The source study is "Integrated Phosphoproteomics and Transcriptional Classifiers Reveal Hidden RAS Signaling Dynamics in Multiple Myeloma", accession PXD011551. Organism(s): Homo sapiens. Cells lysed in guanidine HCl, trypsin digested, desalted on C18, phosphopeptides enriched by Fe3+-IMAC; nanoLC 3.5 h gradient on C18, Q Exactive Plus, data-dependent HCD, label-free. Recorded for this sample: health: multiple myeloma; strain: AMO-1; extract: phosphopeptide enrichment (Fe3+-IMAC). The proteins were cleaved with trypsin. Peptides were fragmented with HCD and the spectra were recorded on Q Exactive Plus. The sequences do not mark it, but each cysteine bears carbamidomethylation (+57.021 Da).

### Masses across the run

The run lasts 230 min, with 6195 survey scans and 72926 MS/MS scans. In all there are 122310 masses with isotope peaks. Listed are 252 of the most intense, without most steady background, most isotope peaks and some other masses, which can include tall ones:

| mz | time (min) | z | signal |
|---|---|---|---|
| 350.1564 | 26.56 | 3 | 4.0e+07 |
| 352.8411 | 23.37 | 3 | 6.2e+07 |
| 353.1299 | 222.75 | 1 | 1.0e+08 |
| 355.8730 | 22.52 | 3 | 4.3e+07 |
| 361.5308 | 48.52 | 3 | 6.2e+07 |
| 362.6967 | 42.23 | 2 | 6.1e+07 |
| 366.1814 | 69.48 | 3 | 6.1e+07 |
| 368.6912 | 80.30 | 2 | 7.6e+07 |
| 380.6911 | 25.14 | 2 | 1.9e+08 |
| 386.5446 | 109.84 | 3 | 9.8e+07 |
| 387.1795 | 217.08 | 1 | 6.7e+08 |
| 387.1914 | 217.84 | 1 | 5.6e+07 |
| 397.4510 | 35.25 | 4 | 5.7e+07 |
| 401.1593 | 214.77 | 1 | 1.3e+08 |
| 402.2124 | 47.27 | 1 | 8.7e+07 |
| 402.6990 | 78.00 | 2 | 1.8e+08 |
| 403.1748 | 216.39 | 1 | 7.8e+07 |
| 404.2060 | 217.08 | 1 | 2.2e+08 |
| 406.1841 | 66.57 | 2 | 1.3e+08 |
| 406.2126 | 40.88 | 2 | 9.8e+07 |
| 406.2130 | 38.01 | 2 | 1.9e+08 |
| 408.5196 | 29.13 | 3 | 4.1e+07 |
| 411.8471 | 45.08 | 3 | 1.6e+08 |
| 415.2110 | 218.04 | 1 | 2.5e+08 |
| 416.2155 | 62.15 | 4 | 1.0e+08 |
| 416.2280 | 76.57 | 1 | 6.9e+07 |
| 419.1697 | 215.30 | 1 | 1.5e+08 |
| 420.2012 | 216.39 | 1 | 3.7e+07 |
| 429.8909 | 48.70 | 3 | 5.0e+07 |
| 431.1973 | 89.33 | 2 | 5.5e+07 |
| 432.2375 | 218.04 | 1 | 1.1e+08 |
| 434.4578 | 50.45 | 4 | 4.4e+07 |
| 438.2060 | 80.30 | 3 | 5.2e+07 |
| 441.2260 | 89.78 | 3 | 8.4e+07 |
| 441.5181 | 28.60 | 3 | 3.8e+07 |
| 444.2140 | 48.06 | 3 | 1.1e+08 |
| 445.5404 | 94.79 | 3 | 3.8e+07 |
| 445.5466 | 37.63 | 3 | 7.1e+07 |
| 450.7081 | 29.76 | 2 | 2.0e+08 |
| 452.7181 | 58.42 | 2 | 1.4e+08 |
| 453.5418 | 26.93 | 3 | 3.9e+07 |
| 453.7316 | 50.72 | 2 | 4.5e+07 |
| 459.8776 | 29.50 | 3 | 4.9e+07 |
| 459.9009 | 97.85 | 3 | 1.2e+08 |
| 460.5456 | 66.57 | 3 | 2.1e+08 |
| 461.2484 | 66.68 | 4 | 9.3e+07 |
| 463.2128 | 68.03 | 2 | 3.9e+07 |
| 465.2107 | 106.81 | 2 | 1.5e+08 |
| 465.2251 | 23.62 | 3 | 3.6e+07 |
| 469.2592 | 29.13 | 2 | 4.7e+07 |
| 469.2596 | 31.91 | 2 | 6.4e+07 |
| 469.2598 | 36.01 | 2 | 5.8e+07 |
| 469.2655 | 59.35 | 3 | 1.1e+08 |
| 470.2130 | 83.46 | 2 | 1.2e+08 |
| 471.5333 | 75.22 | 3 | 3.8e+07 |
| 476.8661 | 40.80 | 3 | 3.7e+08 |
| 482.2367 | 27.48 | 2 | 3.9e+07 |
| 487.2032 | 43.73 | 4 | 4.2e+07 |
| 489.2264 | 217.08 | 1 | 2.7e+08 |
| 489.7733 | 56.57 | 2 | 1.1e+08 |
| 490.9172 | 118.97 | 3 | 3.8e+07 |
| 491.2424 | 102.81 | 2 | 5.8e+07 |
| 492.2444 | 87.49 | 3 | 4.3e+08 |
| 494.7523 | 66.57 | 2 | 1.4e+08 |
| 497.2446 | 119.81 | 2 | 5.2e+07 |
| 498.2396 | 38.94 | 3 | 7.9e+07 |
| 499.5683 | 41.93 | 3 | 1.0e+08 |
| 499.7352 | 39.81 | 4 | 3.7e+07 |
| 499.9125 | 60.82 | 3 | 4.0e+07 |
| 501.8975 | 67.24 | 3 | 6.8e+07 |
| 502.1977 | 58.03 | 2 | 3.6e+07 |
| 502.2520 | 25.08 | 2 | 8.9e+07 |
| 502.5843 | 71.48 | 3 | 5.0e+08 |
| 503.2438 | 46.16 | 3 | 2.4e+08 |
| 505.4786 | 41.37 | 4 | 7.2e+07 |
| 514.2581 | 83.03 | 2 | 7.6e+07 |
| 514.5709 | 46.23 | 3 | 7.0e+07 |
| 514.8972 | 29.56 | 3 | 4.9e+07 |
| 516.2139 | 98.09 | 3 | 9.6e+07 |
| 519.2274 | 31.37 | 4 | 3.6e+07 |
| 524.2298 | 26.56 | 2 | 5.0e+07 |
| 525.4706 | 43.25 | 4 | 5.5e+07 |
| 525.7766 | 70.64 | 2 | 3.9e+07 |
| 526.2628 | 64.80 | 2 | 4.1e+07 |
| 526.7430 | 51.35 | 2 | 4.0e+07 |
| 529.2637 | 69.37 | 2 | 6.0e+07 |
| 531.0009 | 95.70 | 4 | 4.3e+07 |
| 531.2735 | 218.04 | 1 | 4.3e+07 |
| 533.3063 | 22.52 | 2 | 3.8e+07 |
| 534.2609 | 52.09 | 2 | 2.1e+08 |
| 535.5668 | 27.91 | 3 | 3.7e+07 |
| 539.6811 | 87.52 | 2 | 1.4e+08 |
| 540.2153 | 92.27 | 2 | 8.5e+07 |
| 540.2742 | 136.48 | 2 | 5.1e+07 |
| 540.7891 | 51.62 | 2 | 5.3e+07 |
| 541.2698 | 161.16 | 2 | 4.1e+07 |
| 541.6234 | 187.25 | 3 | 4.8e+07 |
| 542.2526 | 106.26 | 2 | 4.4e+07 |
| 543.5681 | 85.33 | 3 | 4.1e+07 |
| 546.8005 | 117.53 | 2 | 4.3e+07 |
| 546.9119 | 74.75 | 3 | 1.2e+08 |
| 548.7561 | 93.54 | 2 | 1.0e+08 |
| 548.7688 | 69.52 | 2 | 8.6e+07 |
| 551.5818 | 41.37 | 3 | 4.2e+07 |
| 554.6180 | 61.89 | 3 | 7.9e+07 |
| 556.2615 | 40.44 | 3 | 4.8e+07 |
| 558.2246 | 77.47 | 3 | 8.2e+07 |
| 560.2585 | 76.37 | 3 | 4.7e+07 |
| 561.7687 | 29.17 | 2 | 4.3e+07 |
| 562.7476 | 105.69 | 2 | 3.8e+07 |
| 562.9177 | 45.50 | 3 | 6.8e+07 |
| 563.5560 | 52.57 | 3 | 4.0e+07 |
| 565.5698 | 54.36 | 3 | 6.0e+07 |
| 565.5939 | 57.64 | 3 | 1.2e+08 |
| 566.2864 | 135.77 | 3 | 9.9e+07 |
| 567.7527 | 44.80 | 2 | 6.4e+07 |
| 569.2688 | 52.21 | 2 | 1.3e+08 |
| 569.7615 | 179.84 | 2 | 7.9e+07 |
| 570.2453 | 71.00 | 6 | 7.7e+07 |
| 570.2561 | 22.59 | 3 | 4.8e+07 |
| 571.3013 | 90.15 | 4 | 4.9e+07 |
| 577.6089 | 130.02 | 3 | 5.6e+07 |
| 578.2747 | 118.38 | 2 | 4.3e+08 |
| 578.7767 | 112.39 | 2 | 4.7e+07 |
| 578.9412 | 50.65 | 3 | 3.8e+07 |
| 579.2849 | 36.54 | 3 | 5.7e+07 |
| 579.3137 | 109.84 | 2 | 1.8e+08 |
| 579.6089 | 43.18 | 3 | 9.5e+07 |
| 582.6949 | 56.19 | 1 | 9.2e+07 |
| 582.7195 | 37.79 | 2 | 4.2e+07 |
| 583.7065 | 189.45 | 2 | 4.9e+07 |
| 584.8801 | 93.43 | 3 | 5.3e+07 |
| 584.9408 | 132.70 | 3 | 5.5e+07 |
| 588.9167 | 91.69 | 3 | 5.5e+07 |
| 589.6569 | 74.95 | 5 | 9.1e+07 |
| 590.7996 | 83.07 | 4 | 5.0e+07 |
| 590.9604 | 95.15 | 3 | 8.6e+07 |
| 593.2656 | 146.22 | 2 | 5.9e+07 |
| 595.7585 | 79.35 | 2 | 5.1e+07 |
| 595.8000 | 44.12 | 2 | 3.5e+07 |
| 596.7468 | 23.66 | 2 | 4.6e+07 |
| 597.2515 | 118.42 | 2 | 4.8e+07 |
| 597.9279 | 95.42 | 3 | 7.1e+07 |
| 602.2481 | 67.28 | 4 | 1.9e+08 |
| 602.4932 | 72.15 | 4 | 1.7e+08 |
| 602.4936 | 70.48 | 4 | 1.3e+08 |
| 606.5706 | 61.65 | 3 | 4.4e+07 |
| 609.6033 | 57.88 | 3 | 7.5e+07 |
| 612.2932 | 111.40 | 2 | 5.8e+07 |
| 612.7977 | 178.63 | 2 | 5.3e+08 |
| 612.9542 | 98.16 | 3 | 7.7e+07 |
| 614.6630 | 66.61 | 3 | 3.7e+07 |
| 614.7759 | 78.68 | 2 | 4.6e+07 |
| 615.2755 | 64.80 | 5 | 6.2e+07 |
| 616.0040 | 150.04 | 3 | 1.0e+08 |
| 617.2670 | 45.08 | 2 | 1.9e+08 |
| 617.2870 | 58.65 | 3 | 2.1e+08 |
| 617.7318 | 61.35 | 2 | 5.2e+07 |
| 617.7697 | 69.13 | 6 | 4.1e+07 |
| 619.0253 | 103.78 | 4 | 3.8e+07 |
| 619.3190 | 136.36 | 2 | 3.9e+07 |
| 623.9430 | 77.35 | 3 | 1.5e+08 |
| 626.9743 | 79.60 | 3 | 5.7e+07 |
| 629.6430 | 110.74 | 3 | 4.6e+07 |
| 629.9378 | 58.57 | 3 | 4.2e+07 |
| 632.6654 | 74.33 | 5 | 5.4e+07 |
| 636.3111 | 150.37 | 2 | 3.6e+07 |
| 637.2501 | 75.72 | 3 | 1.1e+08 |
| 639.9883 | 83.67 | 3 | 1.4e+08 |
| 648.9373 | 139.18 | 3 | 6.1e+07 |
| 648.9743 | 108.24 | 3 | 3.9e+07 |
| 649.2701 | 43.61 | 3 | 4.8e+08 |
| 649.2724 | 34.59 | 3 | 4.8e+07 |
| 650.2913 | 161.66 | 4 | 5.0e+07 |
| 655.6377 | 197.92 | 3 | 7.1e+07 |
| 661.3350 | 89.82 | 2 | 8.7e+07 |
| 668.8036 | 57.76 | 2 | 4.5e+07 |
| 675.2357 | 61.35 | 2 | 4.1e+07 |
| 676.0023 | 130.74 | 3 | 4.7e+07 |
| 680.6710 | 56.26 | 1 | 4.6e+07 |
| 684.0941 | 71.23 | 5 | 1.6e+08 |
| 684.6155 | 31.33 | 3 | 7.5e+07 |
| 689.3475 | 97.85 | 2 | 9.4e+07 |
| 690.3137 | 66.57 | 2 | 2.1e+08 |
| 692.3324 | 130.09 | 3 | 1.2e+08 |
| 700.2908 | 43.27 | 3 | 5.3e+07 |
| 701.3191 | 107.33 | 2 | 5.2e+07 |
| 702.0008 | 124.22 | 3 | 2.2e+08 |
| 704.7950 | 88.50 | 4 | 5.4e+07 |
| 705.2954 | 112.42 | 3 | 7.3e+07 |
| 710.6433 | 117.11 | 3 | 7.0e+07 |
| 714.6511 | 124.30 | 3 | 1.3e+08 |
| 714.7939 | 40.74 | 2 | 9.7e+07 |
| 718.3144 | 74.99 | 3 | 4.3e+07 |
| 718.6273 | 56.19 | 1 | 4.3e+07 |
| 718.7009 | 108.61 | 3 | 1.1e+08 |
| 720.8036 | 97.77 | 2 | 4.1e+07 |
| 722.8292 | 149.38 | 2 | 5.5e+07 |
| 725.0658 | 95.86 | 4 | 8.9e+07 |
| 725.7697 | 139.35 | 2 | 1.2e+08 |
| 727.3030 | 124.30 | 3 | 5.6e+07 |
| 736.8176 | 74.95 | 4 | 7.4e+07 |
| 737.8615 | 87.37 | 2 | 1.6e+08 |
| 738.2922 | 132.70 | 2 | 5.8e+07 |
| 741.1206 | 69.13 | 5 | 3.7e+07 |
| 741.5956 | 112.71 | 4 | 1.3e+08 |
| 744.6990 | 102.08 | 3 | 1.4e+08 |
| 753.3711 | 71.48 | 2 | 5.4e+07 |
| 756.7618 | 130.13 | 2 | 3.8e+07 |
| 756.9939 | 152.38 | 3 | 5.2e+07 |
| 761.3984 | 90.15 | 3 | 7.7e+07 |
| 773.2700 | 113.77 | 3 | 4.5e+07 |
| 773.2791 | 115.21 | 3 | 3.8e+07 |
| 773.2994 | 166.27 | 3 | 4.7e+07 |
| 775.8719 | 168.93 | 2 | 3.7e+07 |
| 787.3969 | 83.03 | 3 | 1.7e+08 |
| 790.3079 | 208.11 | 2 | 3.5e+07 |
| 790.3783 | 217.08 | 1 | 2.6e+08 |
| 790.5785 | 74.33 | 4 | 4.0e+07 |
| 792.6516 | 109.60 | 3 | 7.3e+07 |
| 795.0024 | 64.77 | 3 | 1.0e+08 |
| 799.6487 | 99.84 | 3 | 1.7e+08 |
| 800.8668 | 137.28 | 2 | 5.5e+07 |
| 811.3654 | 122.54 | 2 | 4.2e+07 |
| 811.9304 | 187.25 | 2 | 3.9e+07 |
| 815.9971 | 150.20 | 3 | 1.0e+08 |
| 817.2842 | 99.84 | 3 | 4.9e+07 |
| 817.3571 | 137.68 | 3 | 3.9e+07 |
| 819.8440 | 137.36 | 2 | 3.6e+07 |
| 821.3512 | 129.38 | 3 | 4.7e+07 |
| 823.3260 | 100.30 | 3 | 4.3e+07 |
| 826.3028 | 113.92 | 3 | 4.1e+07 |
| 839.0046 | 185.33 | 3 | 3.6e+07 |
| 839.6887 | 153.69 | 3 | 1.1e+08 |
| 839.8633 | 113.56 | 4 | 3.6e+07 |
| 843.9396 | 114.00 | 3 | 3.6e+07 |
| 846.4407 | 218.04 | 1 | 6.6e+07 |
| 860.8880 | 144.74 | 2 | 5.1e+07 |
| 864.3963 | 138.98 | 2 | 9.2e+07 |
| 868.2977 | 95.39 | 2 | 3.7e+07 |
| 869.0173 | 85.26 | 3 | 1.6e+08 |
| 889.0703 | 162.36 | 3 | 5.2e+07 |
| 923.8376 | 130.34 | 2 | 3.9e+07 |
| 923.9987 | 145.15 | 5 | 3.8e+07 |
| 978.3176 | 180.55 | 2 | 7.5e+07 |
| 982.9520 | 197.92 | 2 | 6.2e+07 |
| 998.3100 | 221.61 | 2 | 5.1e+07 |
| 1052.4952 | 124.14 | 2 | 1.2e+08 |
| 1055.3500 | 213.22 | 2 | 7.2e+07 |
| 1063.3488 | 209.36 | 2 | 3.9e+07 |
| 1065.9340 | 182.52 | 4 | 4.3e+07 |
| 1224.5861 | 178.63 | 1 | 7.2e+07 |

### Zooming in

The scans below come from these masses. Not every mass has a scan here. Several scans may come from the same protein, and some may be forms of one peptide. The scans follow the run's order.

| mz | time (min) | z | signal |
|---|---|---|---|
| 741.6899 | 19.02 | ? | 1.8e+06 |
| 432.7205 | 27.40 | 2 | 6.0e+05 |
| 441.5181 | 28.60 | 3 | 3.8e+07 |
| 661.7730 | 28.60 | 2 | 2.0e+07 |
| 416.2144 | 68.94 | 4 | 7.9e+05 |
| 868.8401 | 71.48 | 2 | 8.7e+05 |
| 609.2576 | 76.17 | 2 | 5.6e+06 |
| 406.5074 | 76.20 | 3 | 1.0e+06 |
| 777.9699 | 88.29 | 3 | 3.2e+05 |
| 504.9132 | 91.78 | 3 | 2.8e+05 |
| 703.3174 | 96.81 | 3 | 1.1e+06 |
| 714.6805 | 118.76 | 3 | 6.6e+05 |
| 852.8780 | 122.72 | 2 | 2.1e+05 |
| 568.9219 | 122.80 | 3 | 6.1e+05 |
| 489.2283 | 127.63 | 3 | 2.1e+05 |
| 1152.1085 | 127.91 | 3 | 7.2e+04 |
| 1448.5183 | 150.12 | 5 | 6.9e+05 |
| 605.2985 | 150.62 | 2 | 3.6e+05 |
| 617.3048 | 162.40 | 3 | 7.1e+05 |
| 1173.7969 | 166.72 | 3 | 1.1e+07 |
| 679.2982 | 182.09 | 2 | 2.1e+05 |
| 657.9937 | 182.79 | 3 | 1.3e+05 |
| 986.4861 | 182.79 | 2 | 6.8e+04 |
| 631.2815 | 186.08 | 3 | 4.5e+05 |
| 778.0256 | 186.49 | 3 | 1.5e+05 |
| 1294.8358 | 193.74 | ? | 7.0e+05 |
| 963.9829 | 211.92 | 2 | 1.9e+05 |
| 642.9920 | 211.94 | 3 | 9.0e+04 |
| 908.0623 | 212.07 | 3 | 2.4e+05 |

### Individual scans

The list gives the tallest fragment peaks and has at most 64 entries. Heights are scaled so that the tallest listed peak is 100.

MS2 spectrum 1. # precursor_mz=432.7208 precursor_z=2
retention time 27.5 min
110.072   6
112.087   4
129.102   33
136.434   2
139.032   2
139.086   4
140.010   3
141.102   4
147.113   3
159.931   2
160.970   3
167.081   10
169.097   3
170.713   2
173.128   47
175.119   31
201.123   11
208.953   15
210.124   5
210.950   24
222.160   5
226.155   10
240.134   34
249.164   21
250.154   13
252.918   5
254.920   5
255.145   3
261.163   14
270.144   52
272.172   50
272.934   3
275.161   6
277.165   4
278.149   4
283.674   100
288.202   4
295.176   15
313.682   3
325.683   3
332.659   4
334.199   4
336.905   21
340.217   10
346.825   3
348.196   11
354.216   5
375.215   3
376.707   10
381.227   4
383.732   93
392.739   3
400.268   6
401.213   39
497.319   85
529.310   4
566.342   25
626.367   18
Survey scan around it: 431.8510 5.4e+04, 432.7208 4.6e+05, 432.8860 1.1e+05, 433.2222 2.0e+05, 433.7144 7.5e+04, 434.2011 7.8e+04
Interpretation: SLS[+79.9663]PKPR
P(correct): 0.99
Source protein: Serine/threonine-protein kinase PRP4 homolog (PRP4K, Q13523)
Fragment assignments:
112.087: imm. R-NH3
173.128: a2
175.119: y1
201.123: b2
226.155: internal PK
249.164: y4++
255.145: y2-NH3
270.144: b3-H3PO4
272.172: y2
283.674: y5-H3PO4++
332.659: y5++
340.217: y6-H3PO4++
383.732: p-H3PO4++
400.268: y3
497.319: y4
566.342: y5-H3PO4

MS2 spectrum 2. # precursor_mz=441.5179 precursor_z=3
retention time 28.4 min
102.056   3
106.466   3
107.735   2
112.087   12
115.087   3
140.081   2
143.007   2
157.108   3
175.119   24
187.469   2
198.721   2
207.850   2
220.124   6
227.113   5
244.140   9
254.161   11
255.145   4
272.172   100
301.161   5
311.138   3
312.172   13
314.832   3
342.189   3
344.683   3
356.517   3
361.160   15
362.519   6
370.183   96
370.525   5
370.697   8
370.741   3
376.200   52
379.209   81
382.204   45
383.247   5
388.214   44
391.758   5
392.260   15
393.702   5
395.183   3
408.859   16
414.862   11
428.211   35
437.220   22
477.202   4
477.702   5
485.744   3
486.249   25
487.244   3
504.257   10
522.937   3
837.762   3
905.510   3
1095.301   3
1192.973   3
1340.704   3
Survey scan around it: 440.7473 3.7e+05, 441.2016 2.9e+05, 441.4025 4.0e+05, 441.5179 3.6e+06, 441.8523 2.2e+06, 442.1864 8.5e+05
Interpretation: SRGS[+79.9663]PRYS[+79.9663]PR
P(correct): 0.99
Source protein: Serine/arginine-rich splicing factor 1 (SRSF1, Q07955)
Fragment assignments:
112.087: imm. R-NH3
157.108: y1-H2O
175.119: y1
227.113: b2-NH3
244.140: b2
254.161: y2-H2O
255.145: y2-NH3
272.172: y2
301.161: b3
312.172: b6-H3PO4++
361.160: b6++
370.183: b4-H3PO4
379.209: y6-H3PO4++
393.702: b7-H3PO4++
408.859: p-H3PO4+++
477.202: b8-H3PO4++
477.702: b8-H3PO4++ M+1
504.257: y4-H3PO4

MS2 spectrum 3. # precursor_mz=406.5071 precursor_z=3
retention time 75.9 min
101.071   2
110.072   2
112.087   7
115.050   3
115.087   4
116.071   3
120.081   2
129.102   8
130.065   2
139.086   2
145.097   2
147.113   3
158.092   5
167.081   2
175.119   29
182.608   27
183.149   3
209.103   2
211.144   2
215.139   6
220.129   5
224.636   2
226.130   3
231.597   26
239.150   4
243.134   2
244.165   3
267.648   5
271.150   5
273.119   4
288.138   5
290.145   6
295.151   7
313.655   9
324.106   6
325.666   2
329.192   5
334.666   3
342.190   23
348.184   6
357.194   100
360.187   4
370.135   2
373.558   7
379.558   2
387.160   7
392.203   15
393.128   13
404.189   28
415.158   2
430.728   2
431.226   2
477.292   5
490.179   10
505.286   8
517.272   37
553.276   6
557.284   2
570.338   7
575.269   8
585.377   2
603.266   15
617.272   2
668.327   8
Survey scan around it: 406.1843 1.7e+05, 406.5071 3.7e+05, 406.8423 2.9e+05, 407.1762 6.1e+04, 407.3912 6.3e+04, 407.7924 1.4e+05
Interpretation: S[+79.9663]RS[+79.9663]PLLNDR
P(correct): 0.99
Source protein: Serine/threonine-protein kinase PRP4 homolog (PRP4K, Q13523)
Fragment assignments:
112.087: imm. R-NH3
158.092: y1-NH3
175.119: y1
226.130: b2-H3PO4
273.119: y2-NH3
290.145: y2
324.106: b2
387.160: y3-NH3
393.128: b3-H3PO4
404.189: y3
490.179: b4-H3PO4
517.272: y4
603.266: b5-H3PO4

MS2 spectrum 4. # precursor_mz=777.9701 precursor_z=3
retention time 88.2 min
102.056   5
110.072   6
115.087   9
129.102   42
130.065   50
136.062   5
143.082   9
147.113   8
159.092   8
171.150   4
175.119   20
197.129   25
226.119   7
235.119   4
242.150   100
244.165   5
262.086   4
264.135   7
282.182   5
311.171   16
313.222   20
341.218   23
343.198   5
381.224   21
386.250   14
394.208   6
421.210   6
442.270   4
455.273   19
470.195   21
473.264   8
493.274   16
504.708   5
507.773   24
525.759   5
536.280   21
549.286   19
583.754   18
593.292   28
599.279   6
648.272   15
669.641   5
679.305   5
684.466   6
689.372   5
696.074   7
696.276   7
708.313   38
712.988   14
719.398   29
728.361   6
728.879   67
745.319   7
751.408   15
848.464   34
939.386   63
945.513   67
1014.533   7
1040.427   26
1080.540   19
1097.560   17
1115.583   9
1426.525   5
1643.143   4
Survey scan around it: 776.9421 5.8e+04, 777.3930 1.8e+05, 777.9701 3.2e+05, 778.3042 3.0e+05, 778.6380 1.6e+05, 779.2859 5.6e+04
Interpretation: TRKS[+79.9663]PSSDS[+79.9663]WTCADTSTER
P(correct): 0.45
Competing matches: TRKS[+79.9663]PSS[+79.9663]DSWTCADTSTER, probability 0.25; TRKS[+79.9663]PS[+79.9663]SDSWTCADTSTER, probability 0.20
These differ only in where the modification sits.
Source protein: ADP-ribosylation factor GTPase-activating protein 1 (ARFGAP1, Q8N6T3)
Fragment assignments for the leading candidate:
102.056: imm. E
159.092: imm. W
175.119: y1
386.250: b3
421.210: b8-H3PO4++
455.273: b4-H3PO4
470.195: b8++
504.708: b9-H3PO4++
593.292: y5
648.272: b11-H3PO4++
708.313: y6
745.319: p-H3PO4+++
939.386: b8
1040.427: y9

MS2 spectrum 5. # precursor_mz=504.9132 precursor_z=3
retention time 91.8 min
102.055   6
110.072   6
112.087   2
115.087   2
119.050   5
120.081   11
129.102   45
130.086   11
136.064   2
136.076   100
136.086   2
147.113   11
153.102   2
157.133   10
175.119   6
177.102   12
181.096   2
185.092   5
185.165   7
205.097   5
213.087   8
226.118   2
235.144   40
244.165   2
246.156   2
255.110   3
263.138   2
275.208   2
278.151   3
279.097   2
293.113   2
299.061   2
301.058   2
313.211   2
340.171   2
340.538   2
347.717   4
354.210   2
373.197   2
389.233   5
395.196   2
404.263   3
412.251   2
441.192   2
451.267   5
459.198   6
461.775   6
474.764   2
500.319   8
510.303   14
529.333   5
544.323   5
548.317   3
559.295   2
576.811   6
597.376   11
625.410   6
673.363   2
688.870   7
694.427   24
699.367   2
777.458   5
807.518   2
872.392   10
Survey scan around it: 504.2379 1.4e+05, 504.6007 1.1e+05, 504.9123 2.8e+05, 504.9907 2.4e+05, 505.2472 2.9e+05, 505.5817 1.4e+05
Interpretation: YVGFGNT[+79.9663]PPPQKK
P(correct): 0.99
Source protein: ADP-ribosylation factor GTPase-activating protein 1 (ARFGAP1, Q8N6T3)
Fragment assignments:
120.081: imm. F
129.102: y1-H2O
130.086: y1-NH3
136.076: imm. Y
147.113: y1
177.102: internal GF-CO
205.097: internal GF
226.118: internal PQ
235.144: a2
263.138: b2
275.208: y2
347.717: y6++
389.233: y7-H3PO4++
451.267: internal PPQK
474.764: y9-H3PO4++
500.319: y4
548.317: internal PPPQK
576.811: y11-H3PO4++
597.376: y5
694.427: y6
777.458: y7-H3PO4

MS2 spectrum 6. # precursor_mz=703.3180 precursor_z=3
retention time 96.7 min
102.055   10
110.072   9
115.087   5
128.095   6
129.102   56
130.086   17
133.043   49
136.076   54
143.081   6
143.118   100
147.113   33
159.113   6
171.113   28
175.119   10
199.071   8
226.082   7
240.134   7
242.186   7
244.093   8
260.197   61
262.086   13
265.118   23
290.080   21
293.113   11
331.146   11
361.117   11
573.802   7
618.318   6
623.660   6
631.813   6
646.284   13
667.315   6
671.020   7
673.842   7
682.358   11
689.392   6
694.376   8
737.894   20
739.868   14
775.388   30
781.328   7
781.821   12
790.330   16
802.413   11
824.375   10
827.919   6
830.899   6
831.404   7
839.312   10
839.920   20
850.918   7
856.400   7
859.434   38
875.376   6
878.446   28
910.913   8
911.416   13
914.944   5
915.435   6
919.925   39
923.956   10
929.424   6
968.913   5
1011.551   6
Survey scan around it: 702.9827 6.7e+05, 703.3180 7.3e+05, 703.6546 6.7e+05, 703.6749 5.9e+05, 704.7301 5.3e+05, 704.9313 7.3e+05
Interpretation: AVCEADQSHGGPRS[+79.9663]LSDIK at M+1
P(correct): 0.40
Competing matches: AVCEADQSHGGPRSLS[+79.9663]DIK at M+1, probability 0.35; AVCEADQS[+79.9663]HGGPRSLSDIK at M+1, probability 0.25
These differ only in where the modification sits.
Source protein: TRAF-type zinc finger domain-containing protein 1 (TRAFD1, O14545)
Fragment assignments for the leading candidate:
102.055: imm. E
110.072: imm. H
129.102: y1-H2O
130.086: y1-NH3
133.043: imm. C(cam)
143.118: a2
147.113: y1
171.113: b2
242.186: y2-H2O
244.093: internal DQ
260.197: y2
262.086: internal CE-CO
290.080: internal CE
331.146: b3
361.117: internal CEA
667.315: y12++
682.358: y13-H3PO4++
739.868: y14-H3PO4++
775.388: y15-H3PO4++
824.375: y15++
875.376: b17-H3PO4++
919.925: y17-H3PO4++
968.913: y17++
1011.551: y10-H3PO4

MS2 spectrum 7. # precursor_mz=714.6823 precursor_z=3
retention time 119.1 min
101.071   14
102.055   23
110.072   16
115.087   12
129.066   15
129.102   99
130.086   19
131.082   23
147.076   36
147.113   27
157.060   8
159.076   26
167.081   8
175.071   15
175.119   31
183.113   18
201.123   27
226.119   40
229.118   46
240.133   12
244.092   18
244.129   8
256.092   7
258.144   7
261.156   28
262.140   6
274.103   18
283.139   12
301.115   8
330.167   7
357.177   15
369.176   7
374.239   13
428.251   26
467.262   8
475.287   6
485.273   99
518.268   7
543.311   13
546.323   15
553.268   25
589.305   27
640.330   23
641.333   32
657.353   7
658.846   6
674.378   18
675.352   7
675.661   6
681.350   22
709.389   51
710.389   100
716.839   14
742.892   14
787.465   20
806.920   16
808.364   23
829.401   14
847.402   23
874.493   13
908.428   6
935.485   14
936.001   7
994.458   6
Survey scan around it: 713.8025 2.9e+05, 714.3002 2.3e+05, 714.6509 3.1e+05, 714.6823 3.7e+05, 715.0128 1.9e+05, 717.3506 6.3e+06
Interpretation: SSSGLQSSRS[+79.9663]NPSIQATLNK
P(correct): 0.35
Competing matches: SSSGLQS[+79.9663]SRSNPSIQATLNK, probability 0.30; SSSGLQSS[+79.9663]RSNPSIQATLNK, probability 0.20
These differ only in where the modification sits.
Source protein: CREB-regulated transcription coactivator 3 (CRTC3, Q6UUV7)
Fragment assignments for the leading candidate:
101.071: imm. Q
129.102: y1-H2O
130.086: y1-NH3
131.082: y2++
147.076: a2
147.113: y1
157.060: b2-H2O
175.071: b2
240.133: internal SGL-H2O
244.092: b3-H2O
244.129: y2-NH3
258.144: internal SGL
261.156: y2
301.115: b4-H2O
374.239: y3
475.287: y4
546.323: y5
657.353: y6-NH3
674.378: y6
742.892: y14-H3PO4++
787.465: y7
806.920: y15-H3PO4++
847.402: y15-NH3++
874.493: y8
935.485: y18-H3PO4++

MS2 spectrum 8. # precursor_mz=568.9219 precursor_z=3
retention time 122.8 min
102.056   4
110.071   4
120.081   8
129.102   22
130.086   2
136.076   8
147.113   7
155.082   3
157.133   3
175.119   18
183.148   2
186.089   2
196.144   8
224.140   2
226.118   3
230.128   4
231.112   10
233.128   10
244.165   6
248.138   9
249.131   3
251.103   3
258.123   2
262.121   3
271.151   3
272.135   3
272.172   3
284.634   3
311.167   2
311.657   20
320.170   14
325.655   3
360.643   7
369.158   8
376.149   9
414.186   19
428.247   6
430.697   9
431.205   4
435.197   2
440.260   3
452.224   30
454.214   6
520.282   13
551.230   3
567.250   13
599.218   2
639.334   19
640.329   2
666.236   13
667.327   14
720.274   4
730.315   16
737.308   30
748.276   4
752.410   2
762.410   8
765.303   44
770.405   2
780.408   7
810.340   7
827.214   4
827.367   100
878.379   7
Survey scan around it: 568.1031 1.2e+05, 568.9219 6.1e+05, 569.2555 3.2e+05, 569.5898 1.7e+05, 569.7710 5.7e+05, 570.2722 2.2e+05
Interpretation: NRNS[+79.9663]NVIPYDYNR
P(correct): 0.99
Source protein: Receptor-type tyrosine-protein phosphatase C (PTPRC, P08575)
Fragment assignments:
136.076: imm. Y
175.119: y1
271.151: b2
272.135: y2-NH3
284.634: b5-H3PO4++
376.149: internal PYD
414.186: y6++
435.197: y3-NH3
452.224: y3
454.214: b4-H3PO4
567.250: y4
666.236: b5
667.327: b6-H3PO4
730.315: y5
737.308: a6
748.276: b6-NH3
765.303: b6
780.408: b7-H3PO4
810.340: y6-NH3
827.367: y6
878.379: b7

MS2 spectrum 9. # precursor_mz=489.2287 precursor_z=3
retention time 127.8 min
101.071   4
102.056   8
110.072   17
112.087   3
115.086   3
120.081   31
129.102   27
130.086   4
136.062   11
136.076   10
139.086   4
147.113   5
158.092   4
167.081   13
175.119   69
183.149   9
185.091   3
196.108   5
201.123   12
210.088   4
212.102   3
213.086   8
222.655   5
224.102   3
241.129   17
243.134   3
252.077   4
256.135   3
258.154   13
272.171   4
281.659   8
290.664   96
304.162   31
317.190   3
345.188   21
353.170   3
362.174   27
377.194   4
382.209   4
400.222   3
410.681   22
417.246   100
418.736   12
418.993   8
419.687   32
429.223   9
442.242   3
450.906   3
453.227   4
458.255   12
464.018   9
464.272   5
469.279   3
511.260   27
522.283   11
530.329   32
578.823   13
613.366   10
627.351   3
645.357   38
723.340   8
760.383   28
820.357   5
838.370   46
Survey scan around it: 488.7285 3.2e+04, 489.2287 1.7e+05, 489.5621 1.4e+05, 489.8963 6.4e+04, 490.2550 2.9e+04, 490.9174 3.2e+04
Interpretation: TRSPS[+79.9663]PDDILER
P(correct): 0.98
Source protein: Serine/threonine-protein kinase PRP4 homolog (PRP4K, Q13523)
Fragment assignments:
102.056: imm. E
112.087: imm. R-NH3
158.092: y1-NH3
167.081: internal SP-H2O
175.119: y1
185.091: internal SP
213.086: internal PD
241.129: b2-NH3
243.134: internal LE
256.135: b5-H3PO4++
258.154: b2
304.162: y2
317.190: a3
345.188: b3
362.174: b7-H3PO4++
400.222: y3-NH3
417.246: y3
419.687: b8-H3PO4++
429.223: y7++
442.242: b4
511.260: b5-H3PO4
530.329: y4
627.351: y5-H2O
645.357: y5
723.340: b7-H3PO4
760.383: y6
838.370: b8-H3PO4

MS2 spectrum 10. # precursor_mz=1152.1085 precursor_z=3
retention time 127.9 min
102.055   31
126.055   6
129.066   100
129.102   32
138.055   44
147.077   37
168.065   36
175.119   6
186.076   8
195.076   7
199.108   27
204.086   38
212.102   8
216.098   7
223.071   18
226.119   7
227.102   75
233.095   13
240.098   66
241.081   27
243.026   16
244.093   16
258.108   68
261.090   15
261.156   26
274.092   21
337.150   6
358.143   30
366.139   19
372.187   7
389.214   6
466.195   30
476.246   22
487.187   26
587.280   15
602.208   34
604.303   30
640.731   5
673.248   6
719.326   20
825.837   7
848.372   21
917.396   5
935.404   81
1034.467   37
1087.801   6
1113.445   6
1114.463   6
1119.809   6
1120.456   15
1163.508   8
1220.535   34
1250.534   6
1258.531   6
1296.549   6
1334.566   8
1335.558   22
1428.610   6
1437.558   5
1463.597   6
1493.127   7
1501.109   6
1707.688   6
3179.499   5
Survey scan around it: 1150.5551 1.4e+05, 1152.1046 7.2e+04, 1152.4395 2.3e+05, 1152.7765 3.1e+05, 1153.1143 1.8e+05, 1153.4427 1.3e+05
Interpretation: EQPEMEDANS[+79.9663]EKS[+79.9663]INEENGEVSEDQSQNK
P(correct): 0.99
Source protein: Serine/threonine-protein kinase PRP4 homolog (PRP4K, Q13523)
Fragment assignments:
102.055: a1
129.102: y1-H2O
199.108: internal PE-CO
216.098: internal QS
226.119: internal QP
227.102: internal PE
233.095: internal EM-CO
240.098: b2-H2O
241.081: b2-NH3
244.093: internal NE
258.108: b2
261.090: internal EM
261.156: y2
337.150: b3-H2O
358.143: internal PEM
372.187: y3-NH3
389.214: y3
466.195: b4-H2O
476.246: y4
487.187: internal PEME
587.280: y5-NH3
602.208: internal PEMED
604.303: y5
673.248: internal PEMEDA
719.326: y6
848.372: y7
917.396: y8-H2O
935.404: y8
1034.467: y9
1163.508: y10
1220.535: y11
1334.566: y12

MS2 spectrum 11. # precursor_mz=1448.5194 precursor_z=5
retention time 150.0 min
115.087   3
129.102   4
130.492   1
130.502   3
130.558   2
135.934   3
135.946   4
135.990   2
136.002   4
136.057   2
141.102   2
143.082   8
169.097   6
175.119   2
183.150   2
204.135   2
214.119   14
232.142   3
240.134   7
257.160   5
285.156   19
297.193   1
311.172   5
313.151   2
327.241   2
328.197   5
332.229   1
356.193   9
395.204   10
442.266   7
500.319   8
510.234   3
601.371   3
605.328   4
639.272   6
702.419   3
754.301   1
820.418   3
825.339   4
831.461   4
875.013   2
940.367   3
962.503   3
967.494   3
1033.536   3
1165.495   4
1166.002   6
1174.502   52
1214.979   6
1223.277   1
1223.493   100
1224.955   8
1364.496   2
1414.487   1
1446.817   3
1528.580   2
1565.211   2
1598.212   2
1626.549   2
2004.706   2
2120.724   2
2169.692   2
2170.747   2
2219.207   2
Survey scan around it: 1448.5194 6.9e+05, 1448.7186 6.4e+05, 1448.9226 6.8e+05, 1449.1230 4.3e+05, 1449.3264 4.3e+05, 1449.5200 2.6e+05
Interpretation: unassigned

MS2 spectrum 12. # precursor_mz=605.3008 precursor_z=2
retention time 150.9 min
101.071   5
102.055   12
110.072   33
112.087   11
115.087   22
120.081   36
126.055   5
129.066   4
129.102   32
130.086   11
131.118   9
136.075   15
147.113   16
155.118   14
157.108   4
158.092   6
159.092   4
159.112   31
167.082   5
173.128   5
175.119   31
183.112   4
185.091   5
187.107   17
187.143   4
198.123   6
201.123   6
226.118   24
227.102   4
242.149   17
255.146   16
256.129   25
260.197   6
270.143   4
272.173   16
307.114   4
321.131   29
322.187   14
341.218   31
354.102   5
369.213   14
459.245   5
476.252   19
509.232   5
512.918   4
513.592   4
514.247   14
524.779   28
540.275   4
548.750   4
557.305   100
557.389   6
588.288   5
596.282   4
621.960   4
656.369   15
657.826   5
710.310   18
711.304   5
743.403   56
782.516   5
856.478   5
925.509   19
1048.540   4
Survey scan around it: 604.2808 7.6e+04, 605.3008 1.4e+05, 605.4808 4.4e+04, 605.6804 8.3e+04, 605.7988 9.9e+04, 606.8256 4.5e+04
Interpretation: SVS[+79.9663]ISVPSTPR
P(correct): 0.99
Source protein: RBPJ-interacting and tubulin-associated protein 1 (RITA1, Q96K30)
Fragment assignments:
112.087: imm. R-NH3
157.108: y1-H2O
158.092: y1-NH3
159.112: a2
167.082: internal PS-H2O
173.128: internal IS-CO
175.119: y1
183.112: internal IS-H2O
185.091: internal PS
187.107: b2
201.123: internal IS
255.146: y2-NH3
256.129: b3-H3PO4
272.173: y2
354.102: b3
369.213: b4-H3PO4
540.275: y5-NH3
557.305: y5
596.282: p-H2O++
656.369: y6
743.403: y7
856.478: y8
925.509: y9-H3PO4

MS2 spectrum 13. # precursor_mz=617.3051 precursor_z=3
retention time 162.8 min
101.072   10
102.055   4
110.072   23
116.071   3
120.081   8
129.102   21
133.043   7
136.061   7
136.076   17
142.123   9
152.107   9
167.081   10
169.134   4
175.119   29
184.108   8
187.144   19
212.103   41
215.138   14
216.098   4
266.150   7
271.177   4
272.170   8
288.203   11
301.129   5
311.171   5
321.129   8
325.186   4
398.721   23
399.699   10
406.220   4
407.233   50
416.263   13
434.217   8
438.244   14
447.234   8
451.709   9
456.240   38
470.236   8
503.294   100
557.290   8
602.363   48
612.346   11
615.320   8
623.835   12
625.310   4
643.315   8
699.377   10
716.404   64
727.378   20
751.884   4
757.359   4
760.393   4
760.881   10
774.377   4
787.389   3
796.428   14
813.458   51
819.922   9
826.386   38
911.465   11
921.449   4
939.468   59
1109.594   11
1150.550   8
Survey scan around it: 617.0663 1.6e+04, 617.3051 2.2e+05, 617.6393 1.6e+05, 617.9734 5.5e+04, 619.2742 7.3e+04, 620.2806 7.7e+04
Interpretation: LTQYHGGS[+79.9663]LPNVSQLR
P(correct): 0.99
Source protein: CREB-regulated transcription coactivator 3 (CRTC3, Q6UUV7)
Fragment assignments:
101.072: imm. Q
110.072: imm. H
136.076: imm. Y
175.119: y1
184.108: internal PN-CO
187.144: a2
212.103: internal PN
215.138: b2
216.098: internal SQ
271.177: y2-NH3
288.203: y2
301.129: internal YH
311.171: internal PNV
325.186: b3-H2O
398.721: y7-NH3++
407.233: y7++
416.263: y3
470.236: b9-H3PO4++
503.294: y4
602.363: y5
623.835: y12-H3PO4++
625.310: b5-H2O
643.315: b5
699.377: y6-NH3
716.404: y6
757.359: b7
796.428: y7-NH3
813.458: y7
819.922: y15-H3PO4++
826.386: b8-H3PO4
939.468: b9-H3PO4
1109.594: y11-H3PO4
1150.550: y10

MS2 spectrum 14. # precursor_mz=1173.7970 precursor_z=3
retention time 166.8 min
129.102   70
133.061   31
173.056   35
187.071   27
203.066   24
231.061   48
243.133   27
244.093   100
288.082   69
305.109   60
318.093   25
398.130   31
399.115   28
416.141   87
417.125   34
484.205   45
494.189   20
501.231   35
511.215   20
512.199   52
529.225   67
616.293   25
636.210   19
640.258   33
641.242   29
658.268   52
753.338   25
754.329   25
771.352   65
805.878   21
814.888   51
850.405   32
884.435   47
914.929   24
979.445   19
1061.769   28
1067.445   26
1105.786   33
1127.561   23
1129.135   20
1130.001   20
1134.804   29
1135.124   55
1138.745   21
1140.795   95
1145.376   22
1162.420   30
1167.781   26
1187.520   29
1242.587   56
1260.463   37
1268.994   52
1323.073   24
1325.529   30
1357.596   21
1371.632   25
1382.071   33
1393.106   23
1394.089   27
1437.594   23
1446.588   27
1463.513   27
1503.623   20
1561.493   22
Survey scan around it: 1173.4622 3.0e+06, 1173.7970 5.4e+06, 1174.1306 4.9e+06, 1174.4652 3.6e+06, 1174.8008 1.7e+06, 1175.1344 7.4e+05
Interpretation: not identified

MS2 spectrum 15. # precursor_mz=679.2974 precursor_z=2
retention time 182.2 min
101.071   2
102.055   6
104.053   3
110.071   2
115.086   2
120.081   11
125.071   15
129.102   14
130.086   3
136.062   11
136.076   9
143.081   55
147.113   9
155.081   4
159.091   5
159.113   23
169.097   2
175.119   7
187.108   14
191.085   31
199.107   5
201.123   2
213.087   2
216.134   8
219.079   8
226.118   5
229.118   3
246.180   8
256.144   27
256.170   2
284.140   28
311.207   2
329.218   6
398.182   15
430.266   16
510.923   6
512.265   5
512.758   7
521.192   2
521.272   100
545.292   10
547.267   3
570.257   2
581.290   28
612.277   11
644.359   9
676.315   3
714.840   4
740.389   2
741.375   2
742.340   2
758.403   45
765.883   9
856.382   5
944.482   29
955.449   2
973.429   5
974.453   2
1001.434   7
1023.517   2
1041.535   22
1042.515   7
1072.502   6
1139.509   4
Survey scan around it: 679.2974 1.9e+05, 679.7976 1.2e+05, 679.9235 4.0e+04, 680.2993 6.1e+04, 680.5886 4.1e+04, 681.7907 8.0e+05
Interpretation: SMPWNVDTLS[+79.9663]K
P(correct): 0.95
Source protein: Hsp90 co-chaperone Cdc37 (CDC37, Q16543)
Fragment assignments:
104.053: imm. M
129.102: y1-H2O
130.086: y1-NH3
147.113: y1
159.091: imm. W
191.085: a2
216.134: y2-H3PO4
219.079: b2
256.144: internal PW-CO
284.140: internal PW
329.218: y3-H3PO4
398.182: internal PWN
430.266: y4-H3PO4
521.272: y9-H3PO4++
545.292: y5-H3PO4
570.257: y9++
612.277: internal PWNVD
644.359: y6-H3PO4
742.340: y6
758.403: y7-H3PO4
856.382: y7
944.482: y8-H3PO4
1041.535: y9-H3PO4
1139.509: y9

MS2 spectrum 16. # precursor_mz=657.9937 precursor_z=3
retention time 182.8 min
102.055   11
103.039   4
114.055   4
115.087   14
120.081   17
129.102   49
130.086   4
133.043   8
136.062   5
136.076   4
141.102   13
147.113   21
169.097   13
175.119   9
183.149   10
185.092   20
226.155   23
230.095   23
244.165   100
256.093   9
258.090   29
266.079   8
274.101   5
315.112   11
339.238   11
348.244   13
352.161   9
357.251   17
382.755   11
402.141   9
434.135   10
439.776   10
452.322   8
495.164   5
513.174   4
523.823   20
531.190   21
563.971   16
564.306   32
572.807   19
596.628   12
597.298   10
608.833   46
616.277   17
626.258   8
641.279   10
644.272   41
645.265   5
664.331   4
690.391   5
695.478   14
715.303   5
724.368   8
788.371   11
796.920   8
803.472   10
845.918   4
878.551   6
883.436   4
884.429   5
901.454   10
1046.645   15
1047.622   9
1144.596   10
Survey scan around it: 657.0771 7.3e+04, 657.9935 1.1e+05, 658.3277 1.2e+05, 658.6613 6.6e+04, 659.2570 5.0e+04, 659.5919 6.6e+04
Interpretation: [+42.0106]-AAPCGSELPANS[+79.9663]PLKIPK
P(correct): 0.99
Source protein: Myb/SANT-like DNA-binding domain-containing protein 2 (MSANTD2, Q6P1R3)
Fragment assignments:
102.055: imm. E
114.055: b1
129.102: y1-H2O
130.086: y1-NH3
133.043: imm. C(cam)
147.113: y1
185.092: b2
226.155: y2-H2O
244.165: y2
256.093: internal GSE-H2O
274.101: internal GSE
315.112: internal PCG
339.238: y3-H2O
348.244: y6++
357.251: y3
382.755: y7-H3PO4++
402.141: internal PCGS
434.135: internal CGSE
439.776: y8-H3PO4++
452.322: internal PLKI
523.823: y10-H3PO4++
531.190: internal PCGSE
564.306: y10-NH3++
572.807: y10++
596.628: y16+++
644.272: internal PCGSEL
695.478: y6
796.920: y15-H3PO4++
845.918: y15++
878.551: y8-H3PO4
1046.645: y10-H3PO4
1144.596: y10

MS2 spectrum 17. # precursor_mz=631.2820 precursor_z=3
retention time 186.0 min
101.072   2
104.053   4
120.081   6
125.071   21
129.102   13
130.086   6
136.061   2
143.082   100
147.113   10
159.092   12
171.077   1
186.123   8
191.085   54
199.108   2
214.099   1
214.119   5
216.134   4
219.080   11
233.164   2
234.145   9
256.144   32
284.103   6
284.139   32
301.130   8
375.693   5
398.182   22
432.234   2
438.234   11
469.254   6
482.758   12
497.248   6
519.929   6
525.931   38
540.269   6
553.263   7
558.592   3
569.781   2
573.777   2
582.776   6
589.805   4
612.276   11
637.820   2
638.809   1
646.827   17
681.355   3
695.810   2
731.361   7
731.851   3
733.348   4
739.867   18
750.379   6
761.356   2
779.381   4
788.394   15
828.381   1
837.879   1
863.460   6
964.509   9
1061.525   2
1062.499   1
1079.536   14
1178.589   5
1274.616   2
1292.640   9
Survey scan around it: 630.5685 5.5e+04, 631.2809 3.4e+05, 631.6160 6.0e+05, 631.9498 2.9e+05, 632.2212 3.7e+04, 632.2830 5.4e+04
Interpretation: SMPWNVDTLS[+79.9663]KDGFSK
P(correct): 0.99
Source protein: Hsp90 co-chaperone Cdc37 (CDC37, Q16543)
Fragment assignments:
104.053: imm. M
120.081: imm. F
129.102: y1-H2O
130.086: y1-NH3
147.113: y1
159.092: imm. W
186.123: internal NV-CO
191.085: a2
214.119: internal NV
216.134: y2-H2O
219.080: b2
234.145: y2
256.144: internal PW-CO
284.139: internal PW
301.130: internal WN
375.693: y7-H3PO4++
398.182: internal PWN
432.234: y8-H3PO4++
438.234: y4
482.758: y9-H3PO4++
497.248: internal PWNV
540.269: y10-H3PO4++
553.263: y5
558.592: y14+++
589.805: y11-H3PO4++
612.276: internal PWNVD
646.827: y12-H3PO4++
681.355: y6
695.810: y12++
739.867: y13-H3PO4++
750.379: y7-H3PO4
788.394: y14-H3PO4++
828.381: y14-H2O++
863.460: y8-H3PO4
964.509: y9-H3PO4
1062.499: y9
1079.536: y10-H3PO4
1292.640: y12-H3PO4

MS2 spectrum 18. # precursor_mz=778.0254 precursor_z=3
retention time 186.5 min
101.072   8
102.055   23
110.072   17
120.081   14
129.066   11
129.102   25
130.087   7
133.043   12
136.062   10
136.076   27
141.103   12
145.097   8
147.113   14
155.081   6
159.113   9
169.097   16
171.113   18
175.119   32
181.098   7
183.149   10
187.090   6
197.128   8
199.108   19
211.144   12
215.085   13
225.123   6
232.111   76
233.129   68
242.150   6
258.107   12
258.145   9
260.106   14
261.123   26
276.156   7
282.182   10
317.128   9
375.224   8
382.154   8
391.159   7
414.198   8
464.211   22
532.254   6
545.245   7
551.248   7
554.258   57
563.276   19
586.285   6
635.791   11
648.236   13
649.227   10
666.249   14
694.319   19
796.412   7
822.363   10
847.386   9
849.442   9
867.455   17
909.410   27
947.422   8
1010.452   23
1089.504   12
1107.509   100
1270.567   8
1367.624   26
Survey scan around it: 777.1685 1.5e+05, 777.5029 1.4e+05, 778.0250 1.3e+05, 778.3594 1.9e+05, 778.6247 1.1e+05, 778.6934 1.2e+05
Interpretation: QLSSTS[+79.9663]PLAPYPTSQMVSSDR
P(correct): 0.45
Competing matches: QLS[+79.9663]STSPLAPYPTSQMVSSDR, probability 0.20; QLSS[+79.9663]TSPLAPYPTSQMVSSDR, probability 0.15; QLSST[+79.9663]SPLAPYPTSQMVSSDR, probability 0.10
These differ only in where the modification sits.
Source protein: CREB-regulated transcription coactivator 3 (CRTC3, Q6UUV7)
Fragment assignments for the leading candidate:
101.072: a1
136.076: imm. Y
141.103: internal AP-CO
169.097: internal AP
171.113: internal PT-CO
175.119: y1
181.098: internal PT-H2O
183.149: internal PL-CO
199.108: internal PT
211.144: internal PL
225.123: b2-NH3
232.111: internal QM-CO
233.129: internal PY-CO
242.150: b2
260.106: internal QM
261.123: internal PY
282.182: internal PLA
414.198: internal PTSQ
464.211: y4
554.258: y10++
563.276: y5
586.285: b6-H3PO4
635.791: y11++
666.249: b6-H2O
694.319: y6
796.412: b8-H3PO4
867.455: b9-H3PO4
909.410: y8
947.422: b9-H2O
1010.452: y9
1089.504: y10-H2O
1107.509: y10
1270.567: y11
1367.624: y12

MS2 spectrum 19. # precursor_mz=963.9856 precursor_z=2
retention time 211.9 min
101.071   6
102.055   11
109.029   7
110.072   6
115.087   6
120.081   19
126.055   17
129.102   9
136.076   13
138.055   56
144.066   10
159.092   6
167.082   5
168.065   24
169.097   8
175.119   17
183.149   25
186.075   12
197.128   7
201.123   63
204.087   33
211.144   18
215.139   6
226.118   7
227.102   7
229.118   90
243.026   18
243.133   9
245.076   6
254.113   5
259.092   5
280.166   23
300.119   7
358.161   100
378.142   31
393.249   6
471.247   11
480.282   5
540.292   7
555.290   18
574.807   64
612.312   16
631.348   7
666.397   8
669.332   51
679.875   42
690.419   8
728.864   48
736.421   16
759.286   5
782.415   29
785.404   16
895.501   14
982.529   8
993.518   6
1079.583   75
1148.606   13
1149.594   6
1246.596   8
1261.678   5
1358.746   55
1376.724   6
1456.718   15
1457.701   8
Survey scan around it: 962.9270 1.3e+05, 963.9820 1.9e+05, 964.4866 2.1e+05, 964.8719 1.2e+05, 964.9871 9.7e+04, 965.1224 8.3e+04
Interpretation: DLELPLS[+79.9663]PSLLGGPGPER
P(correct): 0.99
Source protein: ETS domain-containing protein Elk-1 (ELK1, P19419)
Fragment assignments:
102.055: imm. E
175.119: y1
183.149: internal LP-CO
201.123: a2
211.144: internal LP
215.139: internal LE-CO
227.102: internal PE
229.118: b2
243.133: internal LE
358.161: b3
378.142: internal PLS[+79.9663]
471.247: b4
540.292: y11++
555.290: y5
574.807: y12-H3PO4++
612.312: y6
631.348: y13-H3PO4++
669.332: y7
679.875: y14-H3PO4++
728.864: y14++
736.421: y15-H3PO4++
782.415: y8
785.404: y15++
895.501: y9
982.529: y10
1079.583: y11
1148.606: y12-H3PO4
1358.746: y14-H3PO4
1456.718: y14

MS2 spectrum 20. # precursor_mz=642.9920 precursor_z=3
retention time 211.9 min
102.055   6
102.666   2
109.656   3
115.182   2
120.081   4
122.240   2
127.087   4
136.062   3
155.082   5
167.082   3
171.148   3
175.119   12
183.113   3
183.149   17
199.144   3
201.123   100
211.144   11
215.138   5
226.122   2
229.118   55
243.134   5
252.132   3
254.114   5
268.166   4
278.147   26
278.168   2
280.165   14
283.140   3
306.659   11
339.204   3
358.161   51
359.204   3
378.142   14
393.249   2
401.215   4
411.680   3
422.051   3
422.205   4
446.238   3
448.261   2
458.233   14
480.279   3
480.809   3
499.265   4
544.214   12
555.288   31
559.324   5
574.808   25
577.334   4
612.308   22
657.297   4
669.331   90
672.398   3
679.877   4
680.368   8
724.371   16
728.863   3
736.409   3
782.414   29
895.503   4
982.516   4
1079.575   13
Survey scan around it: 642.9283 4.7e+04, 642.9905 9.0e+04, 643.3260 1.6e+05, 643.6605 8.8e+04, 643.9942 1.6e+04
Same neutral mass as scan 19, at another charge and at about the same time. Recurring here: scan 19's y1, y5, y6, y7, y8, y9, y11 and y14++.
Interpretation: DLELPLS[+79.9663]PSLLGGPGPER
P(correct): 0.98
Source protein: ETS domain-containing protein Elk-1 (ELK1, P19419)
Fragment assignments:
102.055: imm. E
127.087: internal GP-CO
155.082: internal GP
175.119: y1
183.149: internal LP-CO
201.123: a2
211.144: internal LP
215.138: internal LE-CO
229.118: b2
243.134: internal LE
278.147: y5++
306.659: y6++
358.161: b3
378.142: internal PLS[+79.9663]
401.215: y3
458.233: y4
555.288: y5
574.808: y12-H3PO4++
612.308: y6
669.331: y7
679.877: y14-H3PO4++
728.863: y14++
736.409: y15-H3PO4++
782.414: y8
895.503: y9
1079.575: y11

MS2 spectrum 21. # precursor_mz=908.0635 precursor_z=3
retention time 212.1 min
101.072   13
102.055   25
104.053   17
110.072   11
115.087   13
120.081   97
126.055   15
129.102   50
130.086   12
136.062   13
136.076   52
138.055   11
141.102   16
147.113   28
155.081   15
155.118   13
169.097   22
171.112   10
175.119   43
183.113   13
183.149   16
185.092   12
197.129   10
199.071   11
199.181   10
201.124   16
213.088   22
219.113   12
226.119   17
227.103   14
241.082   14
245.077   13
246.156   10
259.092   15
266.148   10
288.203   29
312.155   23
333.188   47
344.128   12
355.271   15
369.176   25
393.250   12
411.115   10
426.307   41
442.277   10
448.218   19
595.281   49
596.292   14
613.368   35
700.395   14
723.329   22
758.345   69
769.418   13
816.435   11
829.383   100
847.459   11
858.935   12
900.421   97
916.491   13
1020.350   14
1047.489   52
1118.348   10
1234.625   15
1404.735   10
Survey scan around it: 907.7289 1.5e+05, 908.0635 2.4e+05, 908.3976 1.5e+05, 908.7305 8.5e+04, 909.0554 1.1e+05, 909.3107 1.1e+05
Interpretation: KLLAPDMFTES[+79.9663]DDMFAAYFDSAR at M+1
P(correct): 0.60
Competing matches: KLLAPDMFT[+79.9663]ESDDMFAAYFDSAR at M+1, probability 0.35
These differ only in where the modification sits.
Source protein: Serine/threonine-protein kinase PRP4 homolog (PRP4K, Q13523)
Fragment assignments for the leading candidate:
102.055: imm. E
104.053: imm. M
120.081: imm. F
136.076: imm. Y
141.102: internal AP-CO
169.097: internal AP
175.119: y1
185.092: internal PD-CO
213.088: internal PD
219.113: internal FA
246.156: y2
333.188: y3
344.128: internal PDM
355.271: b3
426.307: b4
448.218: y4
595.281: y5
723.329: b13-H3PO4++
758.345: y6
829.383: y7
900.421: y8
916.491: b8
1047.489: y9

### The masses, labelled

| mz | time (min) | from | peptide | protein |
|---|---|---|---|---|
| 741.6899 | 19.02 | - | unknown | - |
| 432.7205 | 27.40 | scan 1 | SLS[+79.9663]PKPR | PRP4K |
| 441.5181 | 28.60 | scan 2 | SRGS[+79.9663]PRYS[+79.9663]PR | SRSF1 |
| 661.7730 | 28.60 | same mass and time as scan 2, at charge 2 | SRGS[+79.9663]PRYS[+79.9663]PR | SRSF1 |
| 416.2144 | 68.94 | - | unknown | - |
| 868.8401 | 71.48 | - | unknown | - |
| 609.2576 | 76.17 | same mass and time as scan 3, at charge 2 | S[+79.9663]RS[+79.9663]PLLNDR | PRP4K |
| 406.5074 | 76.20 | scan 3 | S[+79.9663]RS[+79.9663]PLLNDR | PRP4K |
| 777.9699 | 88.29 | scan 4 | TRKS[+79.9663]PSSDS[+79.9663]WTCADTSTER (site uncertain) | ARFGAP1 |
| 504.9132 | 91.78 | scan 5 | YVGFGNT[+79.9663]PPPQKK | ARFGAP1 |
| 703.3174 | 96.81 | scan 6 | AVCEADQSHGGPRS[+79.9663]LSDIK at M+1 (site uncertain) | TRAFD1 |
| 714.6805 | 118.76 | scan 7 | SSSGLQSSRS[+79.9663]NPSIQATLNK (site uncertain) | CRTC3 |
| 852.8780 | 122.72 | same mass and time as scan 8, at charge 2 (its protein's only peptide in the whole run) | NRNS[+79.9663]NVIPYDYNR | PTPRC (rests on one peptide) |
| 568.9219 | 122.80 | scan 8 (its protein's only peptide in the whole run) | NRNS[+79.9663]NVIPYDYNR | PTPRC (rests on one peptide) |
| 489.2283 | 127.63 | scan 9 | TRSPS[+79.9663]PDDILER | PRP4K |
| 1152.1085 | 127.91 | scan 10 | EQPEMEDANS[+79.9663]EKS[+79.9663]INEENGEVSEDQSQNK | PRP4K |
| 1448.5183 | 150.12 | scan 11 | unknown | - |
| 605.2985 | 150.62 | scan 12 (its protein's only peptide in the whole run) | SVS[+79.9663]ISVPSTPR | RITA1 (rests on one peptide) |
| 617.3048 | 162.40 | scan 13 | LTQYHGGS[+79.9663]LPNVSQLR | CRTC3 |
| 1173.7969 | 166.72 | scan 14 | unknown | - |
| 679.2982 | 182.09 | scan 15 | SMPWNVDTLS[+79.9663]K | CDC37 |
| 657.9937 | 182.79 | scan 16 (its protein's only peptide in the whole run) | [+42.0106]-AAPCGSELPANS[+79.9663]PLKIPK | MSANTD2 (rests on one peptide) |
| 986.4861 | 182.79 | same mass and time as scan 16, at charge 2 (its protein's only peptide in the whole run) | [+42.0106]-AAPCGSELPANS[+79.9663]PLKIPK | MSANTD2 (rests on one peptide) |
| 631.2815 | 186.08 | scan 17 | SMPWNVDTLS[+79.9663]KDGFSK | CDC37 |
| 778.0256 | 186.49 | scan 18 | QLSSTS[+79.9663]PLAPYPTSQMVSSDR (site uncertain) | CRTC3 |
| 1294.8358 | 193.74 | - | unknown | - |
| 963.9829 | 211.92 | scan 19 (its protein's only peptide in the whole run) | DLELPLS[+79.9663]PSLLGGPGPER | ELK1 (rests on one peptide) |
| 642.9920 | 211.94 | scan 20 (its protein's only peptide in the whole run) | DLELPLS[+79.9663]PSLLGGPGPER | ELK1 (rests on one peptide) |
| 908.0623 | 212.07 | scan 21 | KLLAPDMFTES[+79.9663]DDMFAAYFDSAR at M+1 (site uncertain) | PRP4K |

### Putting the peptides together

- Scans 1, 3, 9, 10 and 21: 5 peptides of Serine/threonine-protein kinase PRP4 homolog (PRP4K, Q13523). These scans cover residues 11-39, 354-360, 366-374, 576-587 and 626-648 of its 1007 residues.
- Scans 4 and 5: 2 peptides of ADP-ribosylation factor GTPase-activating protein 1 (ARFGAP1, Q8N6T3). These scans cover residues 183-195 and 340-358 of its 406 residues.
- Scans 7, 13 and 18: 3 peptides of CREB-regulated transcription coactivator 3 (CRTC3, Q6UUV7). These scans cover residues 55-70, 320-339 and 408-428 of its 619 residues.
- Scans 15 and 17: 2 peptides of Hsp90 co-chaperone Cdc37 (CDC37, Q16543). These scans cover residues 111-126 of its 378 residues.